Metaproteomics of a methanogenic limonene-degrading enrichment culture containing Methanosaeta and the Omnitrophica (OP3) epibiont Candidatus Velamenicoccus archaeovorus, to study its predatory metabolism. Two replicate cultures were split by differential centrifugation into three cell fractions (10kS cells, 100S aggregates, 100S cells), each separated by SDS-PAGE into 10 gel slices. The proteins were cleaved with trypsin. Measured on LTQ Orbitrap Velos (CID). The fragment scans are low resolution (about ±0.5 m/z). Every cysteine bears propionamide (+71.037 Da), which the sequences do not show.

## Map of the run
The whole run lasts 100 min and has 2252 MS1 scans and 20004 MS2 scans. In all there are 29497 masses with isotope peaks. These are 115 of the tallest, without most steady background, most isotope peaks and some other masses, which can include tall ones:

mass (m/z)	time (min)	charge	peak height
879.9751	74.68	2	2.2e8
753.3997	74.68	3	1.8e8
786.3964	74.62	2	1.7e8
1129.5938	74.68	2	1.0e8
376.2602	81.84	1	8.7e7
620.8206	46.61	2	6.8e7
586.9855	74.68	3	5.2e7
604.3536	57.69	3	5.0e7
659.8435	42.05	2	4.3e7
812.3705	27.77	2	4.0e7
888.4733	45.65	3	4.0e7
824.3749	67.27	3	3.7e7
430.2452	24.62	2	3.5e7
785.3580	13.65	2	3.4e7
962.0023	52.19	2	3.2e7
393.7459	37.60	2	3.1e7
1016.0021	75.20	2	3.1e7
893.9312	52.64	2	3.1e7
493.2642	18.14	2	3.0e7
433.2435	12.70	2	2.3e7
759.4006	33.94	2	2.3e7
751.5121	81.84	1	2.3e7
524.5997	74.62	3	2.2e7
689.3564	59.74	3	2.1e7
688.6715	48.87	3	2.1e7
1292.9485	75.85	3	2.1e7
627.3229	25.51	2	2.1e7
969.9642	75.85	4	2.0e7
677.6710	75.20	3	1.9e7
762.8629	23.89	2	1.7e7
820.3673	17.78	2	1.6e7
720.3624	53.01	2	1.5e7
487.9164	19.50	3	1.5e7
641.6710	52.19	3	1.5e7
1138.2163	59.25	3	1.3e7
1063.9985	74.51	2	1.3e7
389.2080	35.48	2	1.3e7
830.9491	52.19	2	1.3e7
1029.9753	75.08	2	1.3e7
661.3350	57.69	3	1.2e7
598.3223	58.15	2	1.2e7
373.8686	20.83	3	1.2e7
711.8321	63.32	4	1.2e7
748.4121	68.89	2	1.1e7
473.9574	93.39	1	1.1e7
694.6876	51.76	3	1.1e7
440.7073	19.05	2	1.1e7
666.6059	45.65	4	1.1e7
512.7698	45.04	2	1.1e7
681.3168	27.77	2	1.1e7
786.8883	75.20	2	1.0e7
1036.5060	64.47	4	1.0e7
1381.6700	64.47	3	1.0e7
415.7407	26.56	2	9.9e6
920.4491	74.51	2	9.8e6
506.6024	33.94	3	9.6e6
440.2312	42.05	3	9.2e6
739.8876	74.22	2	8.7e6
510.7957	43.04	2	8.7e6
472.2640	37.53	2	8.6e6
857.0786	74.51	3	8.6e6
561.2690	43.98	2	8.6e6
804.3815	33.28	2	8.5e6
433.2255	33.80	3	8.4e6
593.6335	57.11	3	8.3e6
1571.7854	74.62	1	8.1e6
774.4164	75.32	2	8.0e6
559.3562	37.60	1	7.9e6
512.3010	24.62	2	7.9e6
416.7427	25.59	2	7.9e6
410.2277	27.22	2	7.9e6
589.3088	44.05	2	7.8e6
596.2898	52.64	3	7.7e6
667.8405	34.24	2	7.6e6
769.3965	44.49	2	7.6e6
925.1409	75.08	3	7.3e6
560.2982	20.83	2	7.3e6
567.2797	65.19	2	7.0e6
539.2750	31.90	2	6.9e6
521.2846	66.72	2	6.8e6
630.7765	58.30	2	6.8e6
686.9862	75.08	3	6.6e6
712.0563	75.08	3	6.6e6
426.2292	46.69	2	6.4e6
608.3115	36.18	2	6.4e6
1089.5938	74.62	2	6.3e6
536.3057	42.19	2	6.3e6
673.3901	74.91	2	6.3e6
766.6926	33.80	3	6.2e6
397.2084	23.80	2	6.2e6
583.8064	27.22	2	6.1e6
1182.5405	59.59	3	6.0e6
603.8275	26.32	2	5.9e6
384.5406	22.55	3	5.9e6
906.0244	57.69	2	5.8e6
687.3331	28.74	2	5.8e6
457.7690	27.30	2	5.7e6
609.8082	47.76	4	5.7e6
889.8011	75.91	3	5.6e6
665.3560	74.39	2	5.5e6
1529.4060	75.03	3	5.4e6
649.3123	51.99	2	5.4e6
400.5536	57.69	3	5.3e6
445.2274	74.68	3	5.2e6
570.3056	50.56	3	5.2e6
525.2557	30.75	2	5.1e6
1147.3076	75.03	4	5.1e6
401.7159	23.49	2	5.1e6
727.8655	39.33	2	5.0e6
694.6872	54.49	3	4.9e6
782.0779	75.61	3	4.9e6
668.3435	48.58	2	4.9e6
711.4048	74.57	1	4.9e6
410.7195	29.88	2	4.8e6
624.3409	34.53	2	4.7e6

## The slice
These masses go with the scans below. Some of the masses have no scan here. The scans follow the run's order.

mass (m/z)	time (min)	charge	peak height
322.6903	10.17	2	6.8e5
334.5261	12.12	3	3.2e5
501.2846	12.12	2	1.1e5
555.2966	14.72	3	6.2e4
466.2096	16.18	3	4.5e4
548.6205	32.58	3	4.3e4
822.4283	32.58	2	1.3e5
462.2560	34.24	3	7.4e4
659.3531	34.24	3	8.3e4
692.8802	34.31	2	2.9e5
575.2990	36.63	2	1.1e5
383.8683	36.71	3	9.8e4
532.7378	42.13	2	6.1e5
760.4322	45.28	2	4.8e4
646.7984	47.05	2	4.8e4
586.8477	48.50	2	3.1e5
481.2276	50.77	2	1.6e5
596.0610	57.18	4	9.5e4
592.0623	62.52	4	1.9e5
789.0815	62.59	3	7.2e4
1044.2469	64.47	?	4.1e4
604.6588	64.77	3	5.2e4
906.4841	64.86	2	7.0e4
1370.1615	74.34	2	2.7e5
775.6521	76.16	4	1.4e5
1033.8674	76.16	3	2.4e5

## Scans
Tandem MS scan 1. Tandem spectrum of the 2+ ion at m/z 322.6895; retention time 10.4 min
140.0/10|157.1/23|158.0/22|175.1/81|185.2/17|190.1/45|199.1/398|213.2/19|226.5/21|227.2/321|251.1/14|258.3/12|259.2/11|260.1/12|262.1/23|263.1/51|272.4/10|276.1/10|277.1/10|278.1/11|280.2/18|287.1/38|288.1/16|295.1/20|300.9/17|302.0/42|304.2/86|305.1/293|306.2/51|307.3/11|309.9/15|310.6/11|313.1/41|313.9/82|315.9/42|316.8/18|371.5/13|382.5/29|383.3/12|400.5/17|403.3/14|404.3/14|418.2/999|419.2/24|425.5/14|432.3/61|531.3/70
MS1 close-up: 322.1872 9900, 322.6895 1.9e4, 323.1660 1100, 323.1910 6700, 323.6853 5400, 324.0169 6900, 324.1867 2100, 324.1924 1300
Proposed peptide: no reliable match

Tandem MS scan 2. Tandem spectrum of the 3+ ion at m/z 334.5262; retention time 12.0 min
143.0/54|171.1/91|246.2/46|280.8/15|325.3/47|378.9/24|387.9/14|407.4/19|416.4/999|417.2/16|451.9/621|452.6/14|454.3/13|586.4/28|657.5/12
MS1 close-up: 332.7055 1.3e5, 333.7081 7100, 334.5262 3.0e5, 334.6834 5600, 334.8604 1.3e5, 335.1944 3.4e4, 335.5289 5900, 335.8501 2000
Proposed peptide: VAGVDKGEVK 0.99
Peak labels: 143.0 [a2]; 171.1 [b2]; 246.2 [y2]; 416.4 [y8 2+]; 451.9 [y9 2+]

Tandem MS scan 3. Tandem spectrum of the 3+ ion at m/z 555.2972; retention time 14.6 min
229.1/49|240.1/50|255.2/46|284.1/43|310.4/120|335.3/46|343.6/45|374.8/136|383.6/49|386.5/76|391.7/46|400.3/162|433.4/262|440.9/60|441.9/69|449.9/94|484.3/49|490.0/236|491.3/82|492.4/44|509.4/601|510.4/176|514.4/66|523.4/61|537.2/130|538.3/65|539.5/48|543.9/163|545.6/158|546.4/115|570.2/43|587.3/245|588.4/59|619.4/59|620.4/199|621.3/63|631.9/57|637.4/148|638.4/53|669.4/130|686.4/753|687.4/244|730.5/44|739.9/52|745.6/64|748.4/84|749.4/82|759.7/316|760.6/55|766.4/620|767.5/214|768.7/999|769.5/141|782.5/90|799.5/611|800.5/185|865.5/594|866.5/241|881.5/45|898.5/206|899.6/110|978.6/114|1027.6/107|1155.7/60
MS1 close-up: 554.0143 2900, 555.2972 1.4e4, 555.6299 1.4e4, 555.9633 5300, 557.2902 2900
Proposed peptide: KGSEGQVIVEQPQHK 0.99
Peak labels: 284.1 [y2]; 400.3 [b8 2+]; 433.4 [y7 2+]; 440.9 [b9-H2O 2+]; 449.9 [b9 2+]; 490.0 [y8 2+]; 491.3 [y4-H2O]; 509.4 [y4]; 510.4 [y4 M+1]; 514.4 [b10 2+]; 587.3 [b6]; 588.4 [b6 M+1]; 619.4 [y5-H2O]; 620.4 [y5-NH3]; 621.3 [y5-NH3 M+1]; 631.9 [y11 2+]; 637.4 [y5]; 638.4 [y5 M+1]; 669.4 [b7-NH3]; 686.4 [b7]; 687.4 [b7 M+1]; 739.9 [y13 2+]; 748.4 [y6-H2O]; 759.7 [b14 2+]; 766.4 [y6]; 767.5 [y6 M+1]; 768.7 [y14 2+]; 782.5 [b8-NH3]; 799.5 [b8]; 800.5 [b8 M+1]; 865.5 [y7]; 866.5 [y7 M+1]; 881.5 [b9-NH3]; 898.5 [b9]; 899.6 [b9 M+1]; 978.6 [y8]; 1027.6 [b10]; 1155.7 [b11]

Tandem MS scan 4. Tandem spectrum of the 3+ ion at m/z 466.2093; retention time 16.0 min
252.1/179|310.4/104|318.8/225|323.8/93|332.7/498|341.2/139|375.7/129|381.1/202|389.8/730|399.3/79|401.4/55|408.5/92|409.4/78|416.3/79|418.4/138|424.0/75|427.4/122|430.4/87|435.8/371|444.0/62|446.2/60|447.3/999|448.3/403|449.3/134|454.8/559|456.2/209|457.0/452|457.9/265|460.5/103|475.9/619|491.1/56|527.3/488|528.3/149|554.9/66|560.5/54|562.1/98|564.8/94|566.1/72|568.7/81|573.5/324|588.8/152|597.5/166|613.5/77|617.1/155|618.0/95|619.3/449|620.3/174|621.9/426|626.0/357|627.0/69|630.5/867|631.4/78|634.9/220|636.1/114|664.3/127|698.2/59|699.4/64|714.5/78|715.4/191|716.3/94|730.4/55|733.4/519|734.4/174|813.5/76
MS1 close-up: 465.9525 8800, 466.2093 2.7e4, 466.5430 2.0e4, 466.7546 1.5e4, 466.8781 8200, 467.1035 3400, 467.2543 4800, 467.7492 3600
Proposed peptide: HNFQHNGDWGGK 0.99
Peak labels: 252.1 [b2]; 310.4 [y6 2+]; 332.7 [b5 2+]; 389.8 [b6 2+]; 399.3 [b3]; 418.4 [b7 2+]; 435.8 [y8 2+]; 447.3 [y4]; 448.3 [y4 M+1]; 460.5 [precursor-H2O 3+]; 475.9 [b8 2+]; 527.3 [b4]; 528.3 [b4 M+1]; 568.7 [b9 2+]; 573.5 [y10 2+]; 597.5 [b10 2+]; 619.3 [y6]; 620.3 [y6 M+1]; 626.0 [b11 2+]; 630.5 [y11 2+]; 664.3 [b5]; 733.4 [y7]; 734.4 [y7 M+1]

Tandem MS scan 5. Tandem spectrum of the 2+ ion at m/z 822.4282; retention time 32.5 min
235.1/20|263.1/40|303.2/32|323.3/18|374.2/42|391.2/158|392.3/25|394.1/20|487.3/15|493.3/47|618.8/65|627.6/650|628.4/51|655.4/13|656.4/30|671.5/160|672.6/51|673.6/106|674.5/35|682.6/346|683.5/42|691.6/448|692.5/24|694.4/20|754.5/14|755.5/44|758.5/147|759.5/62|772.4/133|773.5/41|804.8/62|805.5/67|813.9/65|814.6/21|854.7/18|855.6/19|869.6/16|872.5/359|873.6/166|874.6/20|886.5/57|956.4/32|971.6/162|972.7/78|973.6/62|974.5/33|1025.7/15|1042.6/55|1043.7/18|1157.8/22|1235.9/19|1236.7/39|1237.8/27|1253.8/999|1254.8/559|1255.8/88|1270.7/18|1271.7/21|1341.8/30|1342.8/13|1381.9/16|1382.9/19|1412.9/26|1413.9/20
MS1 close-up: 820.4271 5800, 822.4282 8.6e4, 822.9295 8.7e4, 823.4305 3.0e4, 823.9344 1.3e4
Proposed peptide: YVQPNAVNSPSLAAGR 0.99
Peak labels: 263.1 [b2]; 303.2 [y3]; 391.2 [b3]; 392.3 [b3 M+1]; 487.3 [y5]; 627.6 [y13 2+]; 655.4 [b6-H2O]; 656.4 [b6-NH3]; 671.5 [y7]; 672.6 [y7 M+1]; 673.6 [b6]; 674.5 [b6 M+1]; 682.6 [y14-H2O 2+]; 691.6 [y14 2+]; 755.5 [b7-NH3]; 758.5 [y8]; 759.5 [y8 M+1]; 772.4 [b7]; 773.5 [b7 M+1]; 872.5 [y9]; 873.6 [y9 M+1]; 886.5 [b8]; 971.6 [y10]; 972.7 [y10 M+1]; 973.6 [b9]; 974.5 [b9 M+1]; 1157.8 [b11]; 1236.7 [y13-NH3]; 1237.8 [y13-NH3 M+1]; 1253.8 [y13]; 1254.8 [y13 M+1]; 1270.7 [b12]; 1341.8 [b13]; 1342.8 [b13 M+1]; 1412.9 [b14]; 1413.9 [b14 M+1]

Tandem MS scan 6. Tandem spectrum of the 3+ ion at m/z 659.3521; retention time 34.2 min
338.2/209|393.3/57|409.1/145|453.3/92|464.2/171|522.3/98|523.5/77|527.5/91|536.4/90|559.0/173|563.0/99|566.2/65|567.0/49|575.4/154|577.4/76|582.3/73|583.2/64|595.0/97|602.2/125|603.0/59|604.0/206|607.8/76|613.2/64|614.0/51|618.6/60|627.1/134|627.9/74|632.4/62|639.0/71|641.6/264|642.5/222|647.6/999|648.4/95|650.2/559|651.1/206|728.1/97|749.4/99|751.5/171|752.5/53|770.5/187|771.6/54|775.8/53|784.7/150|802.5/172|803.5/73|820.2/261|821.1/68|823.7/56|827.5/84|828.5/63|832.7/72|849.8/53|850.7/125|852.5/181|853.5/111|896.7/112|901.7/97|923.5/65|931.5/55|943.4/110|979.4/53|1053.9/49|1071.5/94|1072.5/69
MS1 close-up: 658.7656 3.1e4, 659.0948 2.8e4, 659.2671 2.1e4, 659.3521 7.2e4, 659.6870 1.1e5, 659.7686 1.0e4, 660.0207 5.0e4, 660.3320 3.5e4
Proposed peptide: ALKTEVQGPEATTQIAYR 0.99
Peak labels: 338.2 [y2]; 409.1 [y3]; 522.3 [y4]; 527.5 [b10 2+]; 563.0 [b11 2+]; 575.4 [y10 2+]; 595.0 [y11-H2O 2+]; 604.0 [y11 2+]; 632.4 [y5-H2O]; 650.2 [y5]; 651.1 [y5 M+1]; 728.1 [b14 2+]; 751.5 [y6]; 770.5 [b7]; 771.6 [b7 M+1]; 784.7 [b15 2+]; 820.2 [b16 2+]; 827.5 [b8]; 852.5 [y7]; 853.5 [y7 M+1]; 896.7 [y16 2+]; 901.7 [b17 2+]; 923.5 [y8]

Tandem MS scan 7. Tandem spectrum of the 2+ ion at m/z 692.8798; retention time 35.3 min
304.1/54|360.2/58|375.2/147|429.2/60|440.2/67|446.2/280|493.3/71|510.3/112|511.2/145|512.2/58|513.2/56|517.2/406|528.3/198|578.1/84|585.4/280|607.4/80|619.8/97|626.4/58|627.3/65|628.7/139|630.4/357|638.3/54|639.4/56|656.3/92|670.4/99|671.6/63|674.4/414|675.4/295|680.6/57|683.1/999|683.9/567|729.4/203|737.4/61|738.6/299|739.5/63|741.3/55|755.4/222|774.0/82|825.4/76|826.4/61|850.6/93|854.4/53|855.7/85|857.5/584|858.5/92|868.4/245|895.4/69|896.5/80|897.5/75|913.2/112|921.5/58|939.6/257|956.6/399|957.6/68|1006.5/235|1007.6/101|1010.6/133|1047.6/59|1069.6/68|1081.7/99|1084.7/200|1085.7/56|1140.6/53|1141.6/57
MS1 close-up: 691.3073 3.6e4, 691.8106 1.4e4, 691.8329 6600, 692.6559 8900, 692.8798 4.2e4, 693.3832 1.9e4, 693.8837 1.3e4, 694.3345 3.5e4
Proposed peptide: GATAQVQVIAAAER 0.99
Peak labels: 304.1 [y2]; 375.2 [y3]; 446.2 [y4]; 510.3 [b6-H2O]; 511.2 [b6-NH3]; 512.2 [b6-NH3 M+1]; 517.2 [y5]; 528.3 [b6]; 630.4 [y6]; 638.3 [b7-H2O]; 639.4 [b7-NH3]; 656.3 [b7]; 729.4 [y7]; 737.4 [b8-H2O]; 755.4 [b8]; 850.6 [b9-H2O]; 857.5 [y8]; 858.5 [y8 M+1]; 868.4 [b9]; 921.5 [b10-H2O]; 939.6 [b10]; 956.6 [y9]; 957.6 [y9 M+1]; 1010.6 [b11]; 1081.7 [b12]; 1084.7 [y10]; 1085.7 [y10 M+1]

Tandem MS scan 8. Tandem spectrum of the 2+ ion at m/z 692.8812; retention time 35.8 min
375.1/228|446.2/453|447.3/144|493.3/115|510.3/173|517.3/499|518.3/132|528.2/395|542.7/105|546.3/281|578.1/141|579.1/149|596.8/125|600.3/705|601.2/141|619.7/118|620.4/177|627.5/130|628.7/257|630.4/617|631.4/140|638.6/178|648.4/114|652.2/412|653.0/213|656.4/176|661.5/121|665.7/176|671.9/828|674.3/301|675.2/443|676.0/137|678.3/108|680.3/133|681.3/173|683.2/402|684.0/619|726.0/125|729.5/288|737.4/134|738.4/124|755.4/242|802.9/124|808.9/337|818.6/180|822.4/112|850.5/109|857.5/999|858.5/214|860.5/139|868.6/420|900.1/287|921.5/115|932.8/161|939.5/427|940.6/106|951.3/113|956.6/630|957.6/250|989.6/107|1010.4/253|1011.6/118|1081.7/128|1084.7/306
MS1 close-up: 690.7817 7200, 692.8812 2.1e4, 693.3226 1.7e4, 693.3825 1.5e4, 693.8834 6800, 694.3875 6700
The same precursor as scan 7. The peaks in common include that scan's y3, y4, y5, y6, y7, y8, y9 and y10.
Proposed peptide: GATAQVQVIAAAER 0.99
Peak labels: 375.1 [y3]; 446.2 [y4]; 447.3 [y4 M+1]; 510.3 [b6-H2O]; 517.3 [y5]; 518.3 [y5 M+1]; 528.2 [b6]; 630.4 [y6]; 631.4 [y6 M+1]; 656.4 [b7]; 684.0 [precursor-H2O 2+]; 729.5 [y7]; 737.4 [b8-H2O]; 755.4 [b8]; 850.5 [b9-H2O]; 857.5 [y8]; 858.5 [y8 M+1]; 868.6 [b9]; 921.5 [b10-H2O]; 939.5 [b10]; 940.6 [b10 M+1]; 956.6 [y9]; 957.6 [y9 M+1]; 1081.7 [b12]; 1084.7 [y10]

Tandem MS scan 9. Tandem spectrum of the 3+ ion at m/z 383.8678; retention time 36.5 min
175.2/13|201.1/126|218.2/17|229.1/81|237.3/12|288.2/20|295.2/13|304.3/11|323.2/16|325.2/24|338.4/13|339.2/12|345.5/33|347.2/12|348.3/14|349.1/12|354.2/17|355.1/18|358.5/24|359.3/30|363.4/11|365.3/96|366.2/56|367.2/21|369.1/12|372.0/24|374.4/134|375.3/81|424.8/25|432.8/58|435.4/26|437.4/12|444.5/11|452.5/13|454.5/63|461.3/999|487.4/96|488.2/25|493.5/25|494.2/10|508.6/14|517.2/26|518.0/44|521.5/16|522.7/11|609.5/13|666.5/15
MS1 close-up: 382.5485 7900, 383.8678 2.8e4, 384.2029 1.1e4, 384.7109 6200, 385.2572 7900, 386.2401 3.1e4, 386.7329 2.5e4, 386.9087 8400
Proposed peptide: DLGFDKVAER 0.99
Peak labels: 201.1 [a2]; 229.1 [b2]; 359.3 [y6 2+]; 432.8 [y7 2+]; 461.3 [y8 2+]; 518.0 [y9 2+]

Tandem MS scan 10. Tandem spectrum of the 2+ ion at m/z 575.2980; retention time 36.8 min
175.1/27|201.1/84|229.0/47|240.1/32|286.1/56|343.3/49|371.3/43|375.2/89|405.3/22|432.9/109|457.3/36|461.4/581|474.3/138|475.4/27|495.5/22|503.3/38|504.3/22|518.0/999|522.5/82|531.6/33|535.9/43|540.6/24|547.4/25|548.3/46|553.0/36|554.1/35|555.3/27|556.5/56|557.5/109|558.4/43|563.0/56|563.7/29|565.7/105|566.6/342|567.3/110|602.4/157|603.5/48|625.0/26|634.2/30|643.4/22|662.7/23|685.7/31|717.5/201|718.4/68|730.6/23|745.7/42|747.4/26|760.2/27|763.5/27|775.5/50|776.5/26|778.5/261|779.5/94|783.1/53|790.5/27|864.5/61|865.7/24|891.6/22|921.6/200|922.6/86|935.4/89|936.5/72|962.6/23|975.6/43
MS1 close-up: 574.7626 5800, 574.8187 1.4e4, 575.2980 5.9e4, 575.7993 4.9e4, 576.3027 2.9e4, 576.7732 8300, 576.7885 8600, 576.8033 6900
The same neutral mass as scan 9, in a different charge state and at about the same time. The peaks in common include scan 9's y7 2+, y8 2+ and y9 2+.
Proposed peptide: DLGFDKVAER 0.99
Peak labels: 201.1 [a2]; 375.2 [y3]; 405.3 [a4]; 432.9 [y7 2+]; 457.3 [y4-NH3]; 461.4 [y8 2+]; 474.3 [y4]; 475.4 [y4 M+1]; 518.0 [y9 2+]; 548.3 [b5]; 566.6 [precursor-H2O 2+]; 602.4 [y5]; 603.5 [y5 M+1]; 717.5 [y6]; 718.4 [y6 M+1]; 747.4 [a7]; 775.5 [b7]; 776.5 [b7 M+1]; 864.5 [y7]; 865.7 [y7 M+1]; 921.6 [y8]; 922.6 [y8 M+1]; 975.6 [b9]

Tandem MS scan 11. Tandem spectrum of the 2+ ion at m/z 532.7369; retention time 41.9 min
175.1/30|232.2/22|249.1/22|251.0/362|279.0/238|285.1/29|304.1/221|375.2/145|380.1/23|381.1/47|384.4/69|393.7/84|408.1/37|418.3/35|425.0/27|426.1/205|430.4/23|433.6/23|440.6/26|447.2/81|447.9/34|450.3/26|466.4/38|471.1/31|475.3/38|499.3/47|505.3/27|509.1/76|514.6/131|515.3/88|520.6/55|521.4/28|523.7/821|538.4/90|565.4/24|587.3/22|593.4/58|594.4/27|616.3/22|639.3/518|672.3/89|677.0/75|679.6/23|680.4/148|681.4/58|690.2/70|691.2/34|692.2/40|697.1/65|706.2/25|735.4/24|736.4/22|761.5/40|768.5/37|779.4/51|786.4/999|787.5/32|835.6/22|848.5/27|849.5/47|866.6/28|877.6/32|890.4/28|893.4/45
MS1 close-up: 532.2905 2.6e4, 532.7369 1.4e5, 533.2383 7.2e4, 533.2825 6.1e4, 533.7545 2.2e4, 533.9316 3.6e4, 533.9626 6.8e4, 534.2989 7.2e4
Proposed peptide: DYFTYAER 0.99
Peak labels: 175.1 [y1]; 251.0 [a2]; 279.0 [b2]; 304.1 [y2]; 375.2 [y3]; 393.7 [y6 2+]; 408.1 [b3-H2O]; 426.1 [b3]; 523.7 [precursor-H2O 2+]; 538.4 [y4]; 639.3 [y5]; 672.3 [b5-H2O]; 690.2 [b5]; 691.2 [b5 M+1]; 786.4 [y6]; 787.5 [y6 M+1]; 890.4 [b7]

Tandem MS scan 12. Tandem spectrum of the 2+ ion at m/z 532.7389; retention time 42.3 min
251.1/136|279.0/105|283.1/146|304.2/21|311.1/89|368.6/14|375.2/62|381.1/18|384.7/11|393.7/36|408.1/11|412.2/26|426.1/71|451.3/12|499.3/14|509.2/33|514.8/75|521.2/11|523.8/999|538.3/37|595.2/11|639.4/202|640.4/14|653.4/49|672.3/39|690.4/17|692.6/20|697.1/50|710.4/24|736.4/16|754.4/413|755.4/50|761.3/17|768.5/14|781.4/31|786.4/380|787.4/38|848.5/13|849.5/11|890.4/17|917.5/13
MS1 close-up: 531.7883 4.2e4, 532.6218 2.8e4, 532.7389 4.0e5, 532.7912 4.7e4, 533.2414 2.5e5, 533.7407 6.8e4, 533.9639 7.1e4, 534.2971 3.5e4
Same precursor as scan 11 and at about the same time. Shared peaks include that scan's b3, b7, y2, y3, y4, y5, y6 and y6 2+.
Proposed peptide: DYFTYAER 0.99
Peak labels: 251.1 [a2]; 279.0 [b2]; 304.2 [y2]; 311.1 [y5-H2O 2+]; 375.2 [y3]; 393.7 [y6 2+]; 426.1 [b3]; 509.2 [b4-H2O]; 523.8 [precursor-H2O 2+]; 538.3 [y4]; 639.4 [y5]; 640.4 [y5 M+1]; 672.3 [b5-H2O]; 761.3 [b6]; 786.4 [y6]; 787.4 [y6 M+1]; 890.4 [b7]

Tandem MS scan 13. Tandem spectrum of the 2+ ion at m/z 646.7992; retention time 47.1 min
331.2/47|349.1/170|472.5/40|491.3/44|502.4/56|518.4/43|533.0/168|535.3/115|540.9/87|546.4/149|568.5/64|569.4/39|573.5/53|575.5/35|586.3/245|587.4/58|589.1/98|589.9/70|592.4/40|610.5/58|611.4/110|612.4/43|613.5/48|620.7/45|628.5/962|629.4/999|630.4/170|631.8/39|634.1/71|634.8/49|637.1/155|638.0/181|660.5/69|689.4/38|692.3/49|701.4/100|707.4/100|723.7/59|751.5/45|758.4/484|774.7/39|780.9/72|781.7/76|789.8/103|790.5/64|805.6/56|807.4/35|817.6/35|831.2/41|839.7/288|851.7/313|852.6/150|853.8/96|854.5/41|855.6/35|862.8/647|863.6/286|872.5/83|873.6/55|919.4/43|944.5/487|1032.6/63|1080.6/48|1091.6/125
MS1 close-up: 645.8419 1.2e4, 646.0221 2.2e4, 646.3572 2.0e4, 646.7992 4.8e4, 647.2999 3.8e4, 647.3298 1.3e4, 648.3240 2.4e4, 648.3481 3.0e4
Proposed peptide: NSFWGDPDINK 0.99
Peak labels: 331.2 [b3-H2O]; 349.1 [b3]; 535.3 [b4]; 546.4 [y9 2+]; 586.3 [y5]; 587.4 [y5 M+1]; 592.4 [b5]; 638.0 [precursor-H2O 2+]; 689.4 [b6-H2O]; 701.4 [y6]; 707.4 [b6]; 758.4 [y7]; 919.4 [b8]; 944.5 [y8]; 1032.6 [b9]; 1091.6 [y9]

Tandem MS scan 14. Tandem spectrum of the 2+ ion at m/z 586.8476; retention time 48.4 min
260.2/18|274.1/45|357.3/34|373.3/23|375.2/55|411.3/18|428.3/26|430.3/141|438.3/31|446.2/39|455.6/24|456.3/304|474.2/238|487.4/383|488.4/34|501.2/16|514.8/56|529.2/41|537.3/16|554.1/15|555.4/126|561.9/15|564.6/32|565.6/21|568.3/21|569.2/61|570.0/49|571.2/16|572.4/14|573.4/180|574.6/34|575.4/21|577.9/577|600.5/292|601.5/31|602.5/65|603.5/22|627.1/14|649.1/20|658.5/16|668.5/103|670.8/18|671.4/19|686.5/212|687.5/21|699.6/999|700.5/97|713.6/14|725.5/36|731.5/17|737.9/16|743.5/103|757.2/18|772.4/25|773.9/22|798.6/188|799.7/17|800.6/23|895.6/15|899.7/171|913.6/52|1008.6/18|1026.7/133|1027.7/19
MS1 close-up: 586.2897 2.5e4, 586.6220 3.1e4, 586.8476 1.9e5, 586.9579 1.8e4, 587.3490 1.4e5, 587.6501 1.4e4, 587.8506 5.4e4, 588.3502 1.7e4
Proposed peptide: SGETVVIGGLIK 0.99
Peak labels: 274.1 [b3]; 357.3 [b4-H2O]; 373.3 [y3]; 375.2 [b4]; 430.3 [y4]; 446.2 [a5]; 456.3 [b5-H2O]; 474.2 [b5]; 487.4 [y5]; 488.4 [y5 M+1]; 555.4 [b6-H2O]; 573.4 [b6]; 577.9 [precursor-H2O 2+]; 600.5 [y6]; 601.5 [y6 M+1]; 668.5 [b7-H2O]; 686.5 [b7]; 687.5 [b7 M+1]; 699.6 [y7]; 700.5 [y7 M+1]; 725.5 [b8-H2O]; 743.5 [b8]; 772.4 [a9]; 798.6 [y8]; 799.7 [y8 M+1]; 800.6 [b9]; 899.7 [y9]; 913.6 [b10]; 1026.7 [b11]; 1027.7 [b11 M+1]

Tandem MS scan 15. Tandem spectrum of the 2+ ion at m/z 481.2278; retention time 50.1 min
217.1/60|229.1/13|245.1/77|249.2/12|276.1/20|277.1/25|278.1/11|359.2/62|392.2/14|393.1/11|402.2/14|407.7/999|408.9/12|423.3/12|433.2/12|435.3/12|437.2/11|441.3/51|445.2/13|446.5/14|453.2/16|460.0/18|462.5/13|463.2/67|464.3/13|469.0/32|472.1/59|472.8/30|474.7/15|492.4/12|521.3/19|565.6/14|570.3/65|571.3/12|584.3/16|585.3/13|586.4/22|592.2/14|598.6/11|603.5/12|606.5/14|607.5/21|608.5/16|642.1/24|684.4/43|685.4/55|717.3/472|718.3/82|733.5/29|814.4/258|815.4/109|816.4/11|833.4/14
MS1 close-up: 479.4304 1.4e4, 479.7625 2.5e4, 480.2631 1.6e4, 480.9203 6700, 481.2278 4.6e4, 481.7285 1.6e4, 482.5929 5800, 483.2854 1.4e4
Proposed peptide: FPFEYMK 0.99
Peak labels: 217.1 [a2]; 245.1 [b2]; 359.2 [y5 2+]; 407.7 [y6 2+]; 441.3 [y3]; 570.3 [y4]; 571.3 [y4 M+1]; 684.4 [b5]; 717.3 [y5]; 718.3 [y5 M+1]; 814.4 [y6]; 815.4 [b6]; 816.4 [b6 M+1]

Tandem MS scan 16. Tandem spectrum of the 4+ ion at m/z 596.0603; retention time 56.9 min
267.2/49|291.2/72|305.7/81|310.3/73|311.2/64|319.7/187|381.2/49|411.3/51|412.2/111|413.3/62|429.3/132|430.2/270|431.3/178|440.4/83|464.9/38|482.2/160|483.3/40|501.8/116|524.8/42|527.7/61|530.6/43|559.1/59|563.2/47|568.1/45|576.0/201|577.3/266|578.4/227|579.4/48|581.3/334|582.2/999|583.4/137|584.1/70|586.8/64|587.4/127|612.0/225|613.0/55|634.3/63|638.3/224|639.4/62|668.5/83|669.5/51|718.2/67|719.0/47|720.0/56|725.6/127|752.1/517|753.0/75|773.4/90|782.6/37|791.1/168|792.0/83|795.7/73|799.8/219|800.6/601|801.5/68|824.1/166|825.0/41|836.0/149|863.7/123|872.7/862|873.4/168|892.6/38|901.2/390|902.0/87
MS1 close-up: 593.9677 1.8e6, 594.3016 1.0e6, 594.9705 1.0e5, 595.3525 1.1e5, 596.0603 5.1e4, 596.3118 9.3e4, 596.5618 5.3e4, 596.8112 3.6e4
Proposed peptide: RGPGGGVGPGSPVEM[Oxidation]LADRLDLSK 0.90
Peak labels: 319.7 [b8 2+]; 440.4 [b11 2+]; 482.2 [b6]; 483.3 [b6 M+1]; 501.8 [y13 3+]; 581.3 [b7]; 582.2 [y16 3+]; 638.3 [b8]; 639.4 [b8 M+1]; 752.1 [y13 2+]; 795.7 [y14 2+]; 824.1 [y15 2+]; 872.7 [y16 2+]; 901.2 [y17 2+]

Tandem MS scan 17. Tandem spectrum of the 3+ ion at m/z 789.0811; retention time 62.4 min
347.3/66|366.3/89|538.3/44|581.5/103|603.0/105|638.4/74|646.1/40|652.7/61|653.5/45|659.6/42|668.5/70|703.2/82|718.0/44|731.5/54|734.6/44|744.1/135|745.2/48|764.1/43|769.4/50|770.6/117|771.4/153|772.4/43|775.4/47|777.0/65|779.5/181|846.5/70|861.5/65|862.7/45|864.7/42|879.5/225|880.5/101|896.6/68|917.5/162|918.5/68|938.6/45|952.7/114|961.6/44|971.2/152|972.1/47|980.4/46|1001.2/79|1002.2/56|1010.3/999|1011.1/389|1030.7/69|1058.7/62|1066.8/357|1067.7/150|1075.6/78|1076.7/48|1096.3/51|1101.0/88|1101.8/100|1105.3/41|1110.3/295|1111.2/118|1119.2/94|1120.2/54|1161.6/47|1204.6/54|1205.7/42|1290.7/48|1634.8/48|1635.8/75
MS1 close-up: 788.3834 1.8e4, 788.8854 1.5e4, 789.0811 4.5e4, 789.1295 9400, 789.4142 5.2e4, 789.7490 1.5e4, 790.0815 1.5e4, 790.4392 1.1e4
Against scan 16, this peptide measures about 15.99 Da lighter. Recurring here: scan 16's b8. Shifted by that mass, divided by the ion's charge: scan 16's y13 2+ to 744.1, y16 2+ to 864.7.
Proposed peptide: RGPGGGVGPGSPVEMLADRLDLSK 0.99
Peak labels: 347.3 [y3]; 366.3 [y6 2+]; 581.5 [b7 or y10 2+]; 603.0 [b14 2+]; 638.4 [b8]; 646.1 [y11 2+]; 668.5 [b15 2+]; 731.5 [y6]; 744.1 [y13 2+]; 775.4 [b10-NH3]; 846.5 [y7]; 861.5 [b11-H2O]; 864.7 [y16 2+]; 879.5 [b11]; 880.5 [b11 M+1]; 917.5 [y8]; 918.5 [y8 M+1]; 952.7 [b20 2+]; 971.2 [y19 2+]; 1010.3 [b21 2+]; 1030.7 [y9]; 1066.8 [b22 2+]; 1075.6 [b13]; 1101.0 [b23-H2O 2+]; 1105.3 [y23 2+]; 1110.3 [b23 2+]; 1161.6 [y10]; 1204.6 [b14]; 1205.7 [b14 M+1]; 1290.7 [y11]; 1634.8 [b18]

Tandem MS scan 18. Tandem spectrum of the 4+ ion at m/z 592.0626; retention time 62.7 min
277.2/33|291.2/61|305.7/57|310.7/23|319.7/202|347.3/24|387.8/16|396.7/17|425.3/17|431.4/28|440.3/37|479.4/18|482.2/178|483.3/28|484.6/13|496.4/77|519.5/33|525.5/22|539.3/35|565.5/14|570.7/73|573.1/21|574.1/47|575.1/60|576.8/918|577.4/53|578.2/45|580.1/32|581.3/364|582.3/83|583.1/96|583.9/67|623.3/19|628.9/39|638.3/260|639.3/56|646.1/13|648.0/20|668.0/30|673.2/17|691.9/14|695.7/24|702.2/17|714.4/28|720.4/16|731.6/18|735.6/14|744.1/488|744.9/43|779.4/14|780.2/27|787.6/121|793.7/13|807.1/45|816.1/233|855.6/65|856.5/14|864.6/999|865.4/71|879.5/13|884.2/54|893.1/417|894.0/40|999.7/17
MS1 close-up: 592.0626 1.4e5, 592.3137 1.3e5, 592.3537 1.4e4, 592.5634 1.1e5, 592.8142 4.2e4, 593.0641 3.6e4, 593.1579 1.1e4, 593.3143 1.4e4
Same neutral mass as scan 17, at another charge and at about the same time. Recurring here: that scan's b8, y3, y13 2+ and y16 2+.
Proposed peptide: RGPGGGVGPGSPVEMLADRLDLSK 0.99
Peak labels: 291.2 [b7 2+]; 319.7 [b8 2+]; 347.3 [y3]; 482.2 [b6]; 483.3 [b6 M+1]; 576.8 [y16 3+]; 581.3 [b7]; 582.3 [b7 M+1]; 638.3 [b8]; 639.3 [b8 M+1]; 695.7 [y12 2+]; 714.4 [y6-NH3]; 744.1 [y13 2+]; 787.6 [y14 2+]; 816.1 [y15 2+]; 864.6 [y16 2+]; 893.1 [y17 2+]

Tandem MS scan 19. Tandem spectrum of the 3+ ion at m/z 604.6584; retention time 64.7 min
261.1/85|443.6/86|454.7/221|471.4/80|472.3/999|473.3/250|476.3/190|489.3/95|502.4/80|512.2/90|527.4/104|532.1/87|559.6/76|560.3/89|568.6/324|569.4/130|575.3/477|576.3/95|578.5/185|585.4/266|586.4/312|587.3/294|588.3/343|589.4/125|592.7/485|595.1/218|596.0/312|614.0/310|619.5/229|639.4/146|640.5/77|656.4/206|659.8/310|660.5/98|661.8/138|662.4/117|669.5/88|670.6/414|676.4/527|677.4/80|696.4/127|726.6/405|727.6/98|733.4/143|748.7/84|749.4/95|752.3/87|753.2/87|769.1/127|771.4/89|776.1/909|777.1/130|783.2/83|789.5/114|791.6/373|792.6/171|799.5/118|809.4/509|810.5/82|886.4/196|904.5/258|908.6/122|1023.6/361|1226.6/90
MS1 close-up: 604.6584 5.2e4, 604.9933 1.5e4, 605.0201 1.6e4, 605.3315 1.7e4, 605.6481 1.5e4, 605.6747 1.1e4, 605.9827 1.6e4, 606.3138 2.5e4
Proposed peptide: VPTPDVSLVDLTVEAEK 0.90
Peak labels: 454.7 [b9 2+]; 476.3 [y4]; 502.4 [y9 2+]; 512.2 [b10 2+]; 559.6 [b11-H2O 2+]; 568.6 [b11 2+]; 575.3 [y5]; 576.3 [y5 M+1]; 619.5 [b12 2+]; 659.8 [b13-H2O 2+]; 676.4 [y6]; 677.4 [y6 M+1]; 696.4 [b7]; 733.4 [b14 2+]; 769.1 [b15 2+]; 771.4 [y7-H2O]; 789.5 [y7]; 799.5 [y15-H2O 2+]; 809.4 [b8]; 810.5 [b8 M+1]; 886.4 [y8-H2O]; 904.5 [y8]; 908.6 [b9]; 1023.6 [b10]

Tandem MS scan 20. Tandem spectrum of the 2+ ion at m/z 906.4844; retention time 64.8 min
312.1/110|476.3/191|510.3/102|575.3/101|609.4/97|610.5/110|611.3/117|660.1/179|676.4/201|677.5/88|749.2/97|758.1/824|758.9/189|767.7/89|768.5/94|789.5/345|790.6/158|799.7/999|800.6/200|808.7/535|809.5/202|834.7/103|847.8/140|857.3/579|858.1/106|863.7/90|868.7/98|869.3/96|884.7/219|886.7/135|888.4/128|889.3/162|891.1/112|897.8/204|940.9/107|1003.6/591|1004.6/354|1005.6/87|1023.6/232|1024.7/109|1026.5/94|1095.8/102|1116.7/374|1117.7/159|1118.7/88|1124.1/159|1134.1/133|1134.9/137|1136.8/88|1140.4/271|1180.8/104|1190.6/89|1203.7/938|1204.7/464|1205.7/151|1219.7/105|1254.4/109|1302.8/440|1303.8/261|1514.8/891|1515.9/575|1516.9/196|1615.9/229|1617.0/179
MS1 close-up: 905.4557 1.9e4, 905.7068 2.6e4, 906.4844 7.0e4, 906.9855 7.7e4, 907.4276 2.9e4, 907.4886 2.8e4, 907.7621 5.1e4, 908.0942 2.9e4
Same neutral mass as scan 19, at another charge and at about the same time. Shared peaks include scan 19's b8, b10, y4, y5, y6 and y7.
Proposed peptide: VPTPDVSLVDLTVEAEK 0.98
Peak labels: 476.3 [y4]; 510.3 [b5]; 575.3 [y5]; 609.4 [b6]; 676.4 [y6]; 677.5 [y6 M+1]; 758.1 [y14 2+]; 789.5 [y7]; 790.6 [y7 M+1]; 799.7 [y15-H2O 2+]; 808.7 [y15 2+]; 809.5 [b8]; 857.3 [y16 2+]; 897.8 [precursor-H2O 2+]; 1003.6 [y9]; 1004.6 [y9 M+1]; 1023.6 [b10]; 1024.7 [b10 M+1]; 1116.7 [y10]; 1117.7 [y10 M+1]; 1136.8 [b11]; 1203.7 [y11]; 1204.7 [y11 M+1]; 1219.7 [b12-H2O]; 1302.8 [y12]; 1303.8 [y12 M+1]; 1514.8 [y14]; 1515.9 [y14 M+1]; 1615.9 [y15]; 1617.0 [y15 M+1]

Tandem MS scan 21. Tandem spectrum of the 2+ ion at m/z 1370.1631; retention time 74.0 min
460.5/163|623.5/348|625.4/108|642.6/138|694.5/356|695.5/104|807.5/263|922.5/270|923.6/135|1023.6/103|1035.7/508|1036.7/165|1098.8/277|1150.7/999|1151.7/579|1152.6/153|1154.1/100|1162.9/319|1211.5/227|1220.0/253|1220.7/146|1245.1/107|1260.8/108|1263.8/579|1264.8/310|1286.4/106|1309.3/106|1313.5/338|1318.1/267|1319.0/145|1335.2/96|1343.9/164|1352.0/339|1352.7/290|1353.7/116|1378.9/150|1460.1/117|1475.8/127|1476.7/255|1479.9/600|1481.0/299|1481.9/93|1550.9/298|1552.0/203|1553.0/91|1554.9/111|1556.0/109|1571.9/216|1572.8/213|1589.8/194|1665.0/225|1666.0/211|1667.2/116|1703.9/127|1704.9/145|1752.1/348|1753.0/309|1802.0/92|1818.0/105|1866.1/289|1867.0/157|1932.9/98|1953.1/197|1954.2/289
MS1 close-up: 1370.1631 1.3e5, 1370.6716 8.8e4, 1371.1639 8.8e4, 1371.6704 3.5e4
Proposed peptide: no reliable match

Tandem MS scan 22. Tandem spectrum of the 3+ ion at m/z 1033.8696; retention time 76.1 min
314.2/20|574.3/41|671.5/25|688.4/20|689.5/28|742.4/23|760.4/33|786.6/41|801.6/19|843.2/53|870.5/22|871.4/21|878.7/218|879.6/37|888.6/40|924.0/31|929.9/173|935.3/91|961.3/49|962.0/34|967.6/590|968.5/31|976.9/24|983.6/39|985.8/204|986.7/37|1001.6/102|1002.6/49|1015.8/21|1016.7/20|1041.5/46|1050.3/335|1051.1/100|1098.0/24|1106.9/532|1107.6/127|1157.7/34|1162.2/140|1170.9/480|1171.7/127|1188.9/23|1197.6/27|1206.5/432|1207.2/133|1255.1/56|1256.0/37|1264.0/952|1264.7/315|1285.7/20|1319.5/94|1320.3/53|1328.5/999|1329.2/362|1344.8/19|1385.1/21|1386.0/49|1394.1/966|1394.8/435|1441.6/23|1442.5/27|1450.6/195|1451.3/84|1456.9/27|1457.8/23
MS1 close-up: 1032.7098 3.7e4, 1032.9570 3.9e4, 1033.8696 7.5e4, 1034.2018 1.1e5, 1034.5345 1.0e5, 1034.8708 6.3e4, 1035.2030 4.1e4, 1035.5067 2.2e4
Proposed peptide: SLIMEDAQIETLALDIADALRQDQLDAK 0.99
Peak labels: 314.2 [b3]; 742.4 [b7-H2O]; 760.4 [b7]; 786.6 [y14 2+]; 878.7 [y16 2+]; 888.6 [b8]; 929.9 [y25 3+]; 935.3 [y17 2+]; 967.6 [y26 3+]; 983.6 [b9-H2O]; 985.8 [y18 2+]; 1001.6 [b9]; 1002.6 [b9 M+1]; 1050.3 [y19 2+]; 1106.9 [y20 2+]; 1157.7 [y10]; 1170.9 [y21 2+]; 1206.5 [y22 2+ or b22 2+]; 1264.0 [y23 2+ or b23 2+]; 1328.5 [y24 2+]; 1344.8 [b12]; 1394.1 [y25 2+]; 1450.6 [y26 2+]; 1456.9 [y13]; 1457.8 [y13 M+1]

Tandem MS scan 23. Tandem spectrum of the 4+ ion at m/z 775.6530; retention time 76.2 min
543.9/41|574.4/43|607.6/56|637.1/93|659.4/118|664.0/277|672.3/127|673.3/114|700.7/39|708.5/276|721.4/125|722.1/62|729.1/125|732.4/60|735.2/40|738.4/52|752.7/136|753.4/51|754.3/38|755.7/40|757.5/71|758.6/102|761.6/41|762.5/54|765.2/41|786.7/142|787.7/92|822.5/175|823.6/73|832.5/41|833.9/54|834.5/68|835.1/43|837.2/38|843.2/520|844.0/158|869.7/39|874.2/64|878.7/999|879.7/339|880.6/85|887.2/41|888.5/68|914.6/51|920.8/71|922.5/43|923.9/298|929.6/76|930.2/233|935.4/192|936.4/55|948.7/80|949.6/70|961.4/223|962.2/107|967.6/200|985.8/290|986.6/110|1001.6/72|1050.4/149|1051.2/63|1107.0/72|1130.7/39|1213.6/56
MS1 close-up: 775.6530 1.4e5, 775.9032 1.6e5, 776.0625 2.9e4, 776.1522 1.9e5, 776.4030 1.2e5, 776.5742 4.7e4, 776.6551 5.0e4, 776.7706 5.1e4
Same neutral mass as scan 22, in a different charge state and at about the same time. Shared peaks include that scan's b8, b9, y14 2+, y16 2+, y17 2+, y18 2+ and y19 2+.
Proposed peptide: SLIMEDAQIETLALDIADALRQDQLDAK 0.99
Peak labels: 637.1 [y11 2+]; 708.5 [b13 2+]; 729.1 [y13 2+]; 786.7 [y14 2+]; 822.5 [b15 2+]; 843.2 [y15 2+]; 878.7 [y16 2+]; 888.5 [b8]; 935.4 [y17 2+]; 985.8 [y18 2+]; 1001.6 [b9]; 1050.4 [y19 2+]; 1130.7 [b10]; 1213.6 [b11-H2O]

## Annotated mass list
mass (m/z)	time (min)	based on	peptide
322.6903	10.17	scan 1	unassigned
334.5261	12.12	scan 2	VAGVDKGEVK
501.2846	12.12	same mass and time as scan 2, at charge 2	VAGVDKGEVK
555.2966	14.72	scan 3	KGSEGQVIVEQPQHK
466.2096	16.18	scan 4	HNFQHNGDWGGK
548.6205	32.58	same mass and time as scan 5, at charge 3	YVQPNAVNSPSLAAGR
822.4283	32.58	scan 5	YVQPNAVNSPSLAAGR
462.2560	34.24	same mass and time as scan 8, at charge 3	GATAQVQVIAAAER
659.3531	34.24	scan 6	ALKTEVQGPEATTQIAYR
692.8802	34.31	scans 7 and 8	GATAQVQVIAAAER
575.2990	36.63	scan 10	DLGFDKVAER
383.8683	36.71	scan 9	DLGFDKVAER
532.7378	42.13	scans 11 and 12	DYFTYAER
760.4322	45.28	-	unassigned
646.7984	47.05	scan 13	NSFWGDPDINK
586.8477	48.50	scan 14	SGETVVIGGLIK
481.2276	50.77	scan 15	FPFEYMK
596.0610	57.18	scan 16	RGPGGGVGPGSPVEM[Oxidation]LADRLDLSK
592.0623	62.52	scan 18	RGPGGGVGPGSPVEMLADRLDLSK
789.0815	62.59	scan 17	RGPGGGVGPGSPVEMLADRLDLSK
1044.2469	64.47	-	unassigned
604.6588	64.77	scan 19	VPTPDVSLVDLTVEAEK
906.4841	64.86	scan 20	VPTPDVSLVDLTVEAEK
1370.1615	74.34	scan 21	unassigned
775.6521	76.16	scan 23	SLIMEDAQIETLALDIADALRQDQLDAK
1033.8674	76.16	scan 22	SLIMEDAQIETLALDIADALRQDQLDAK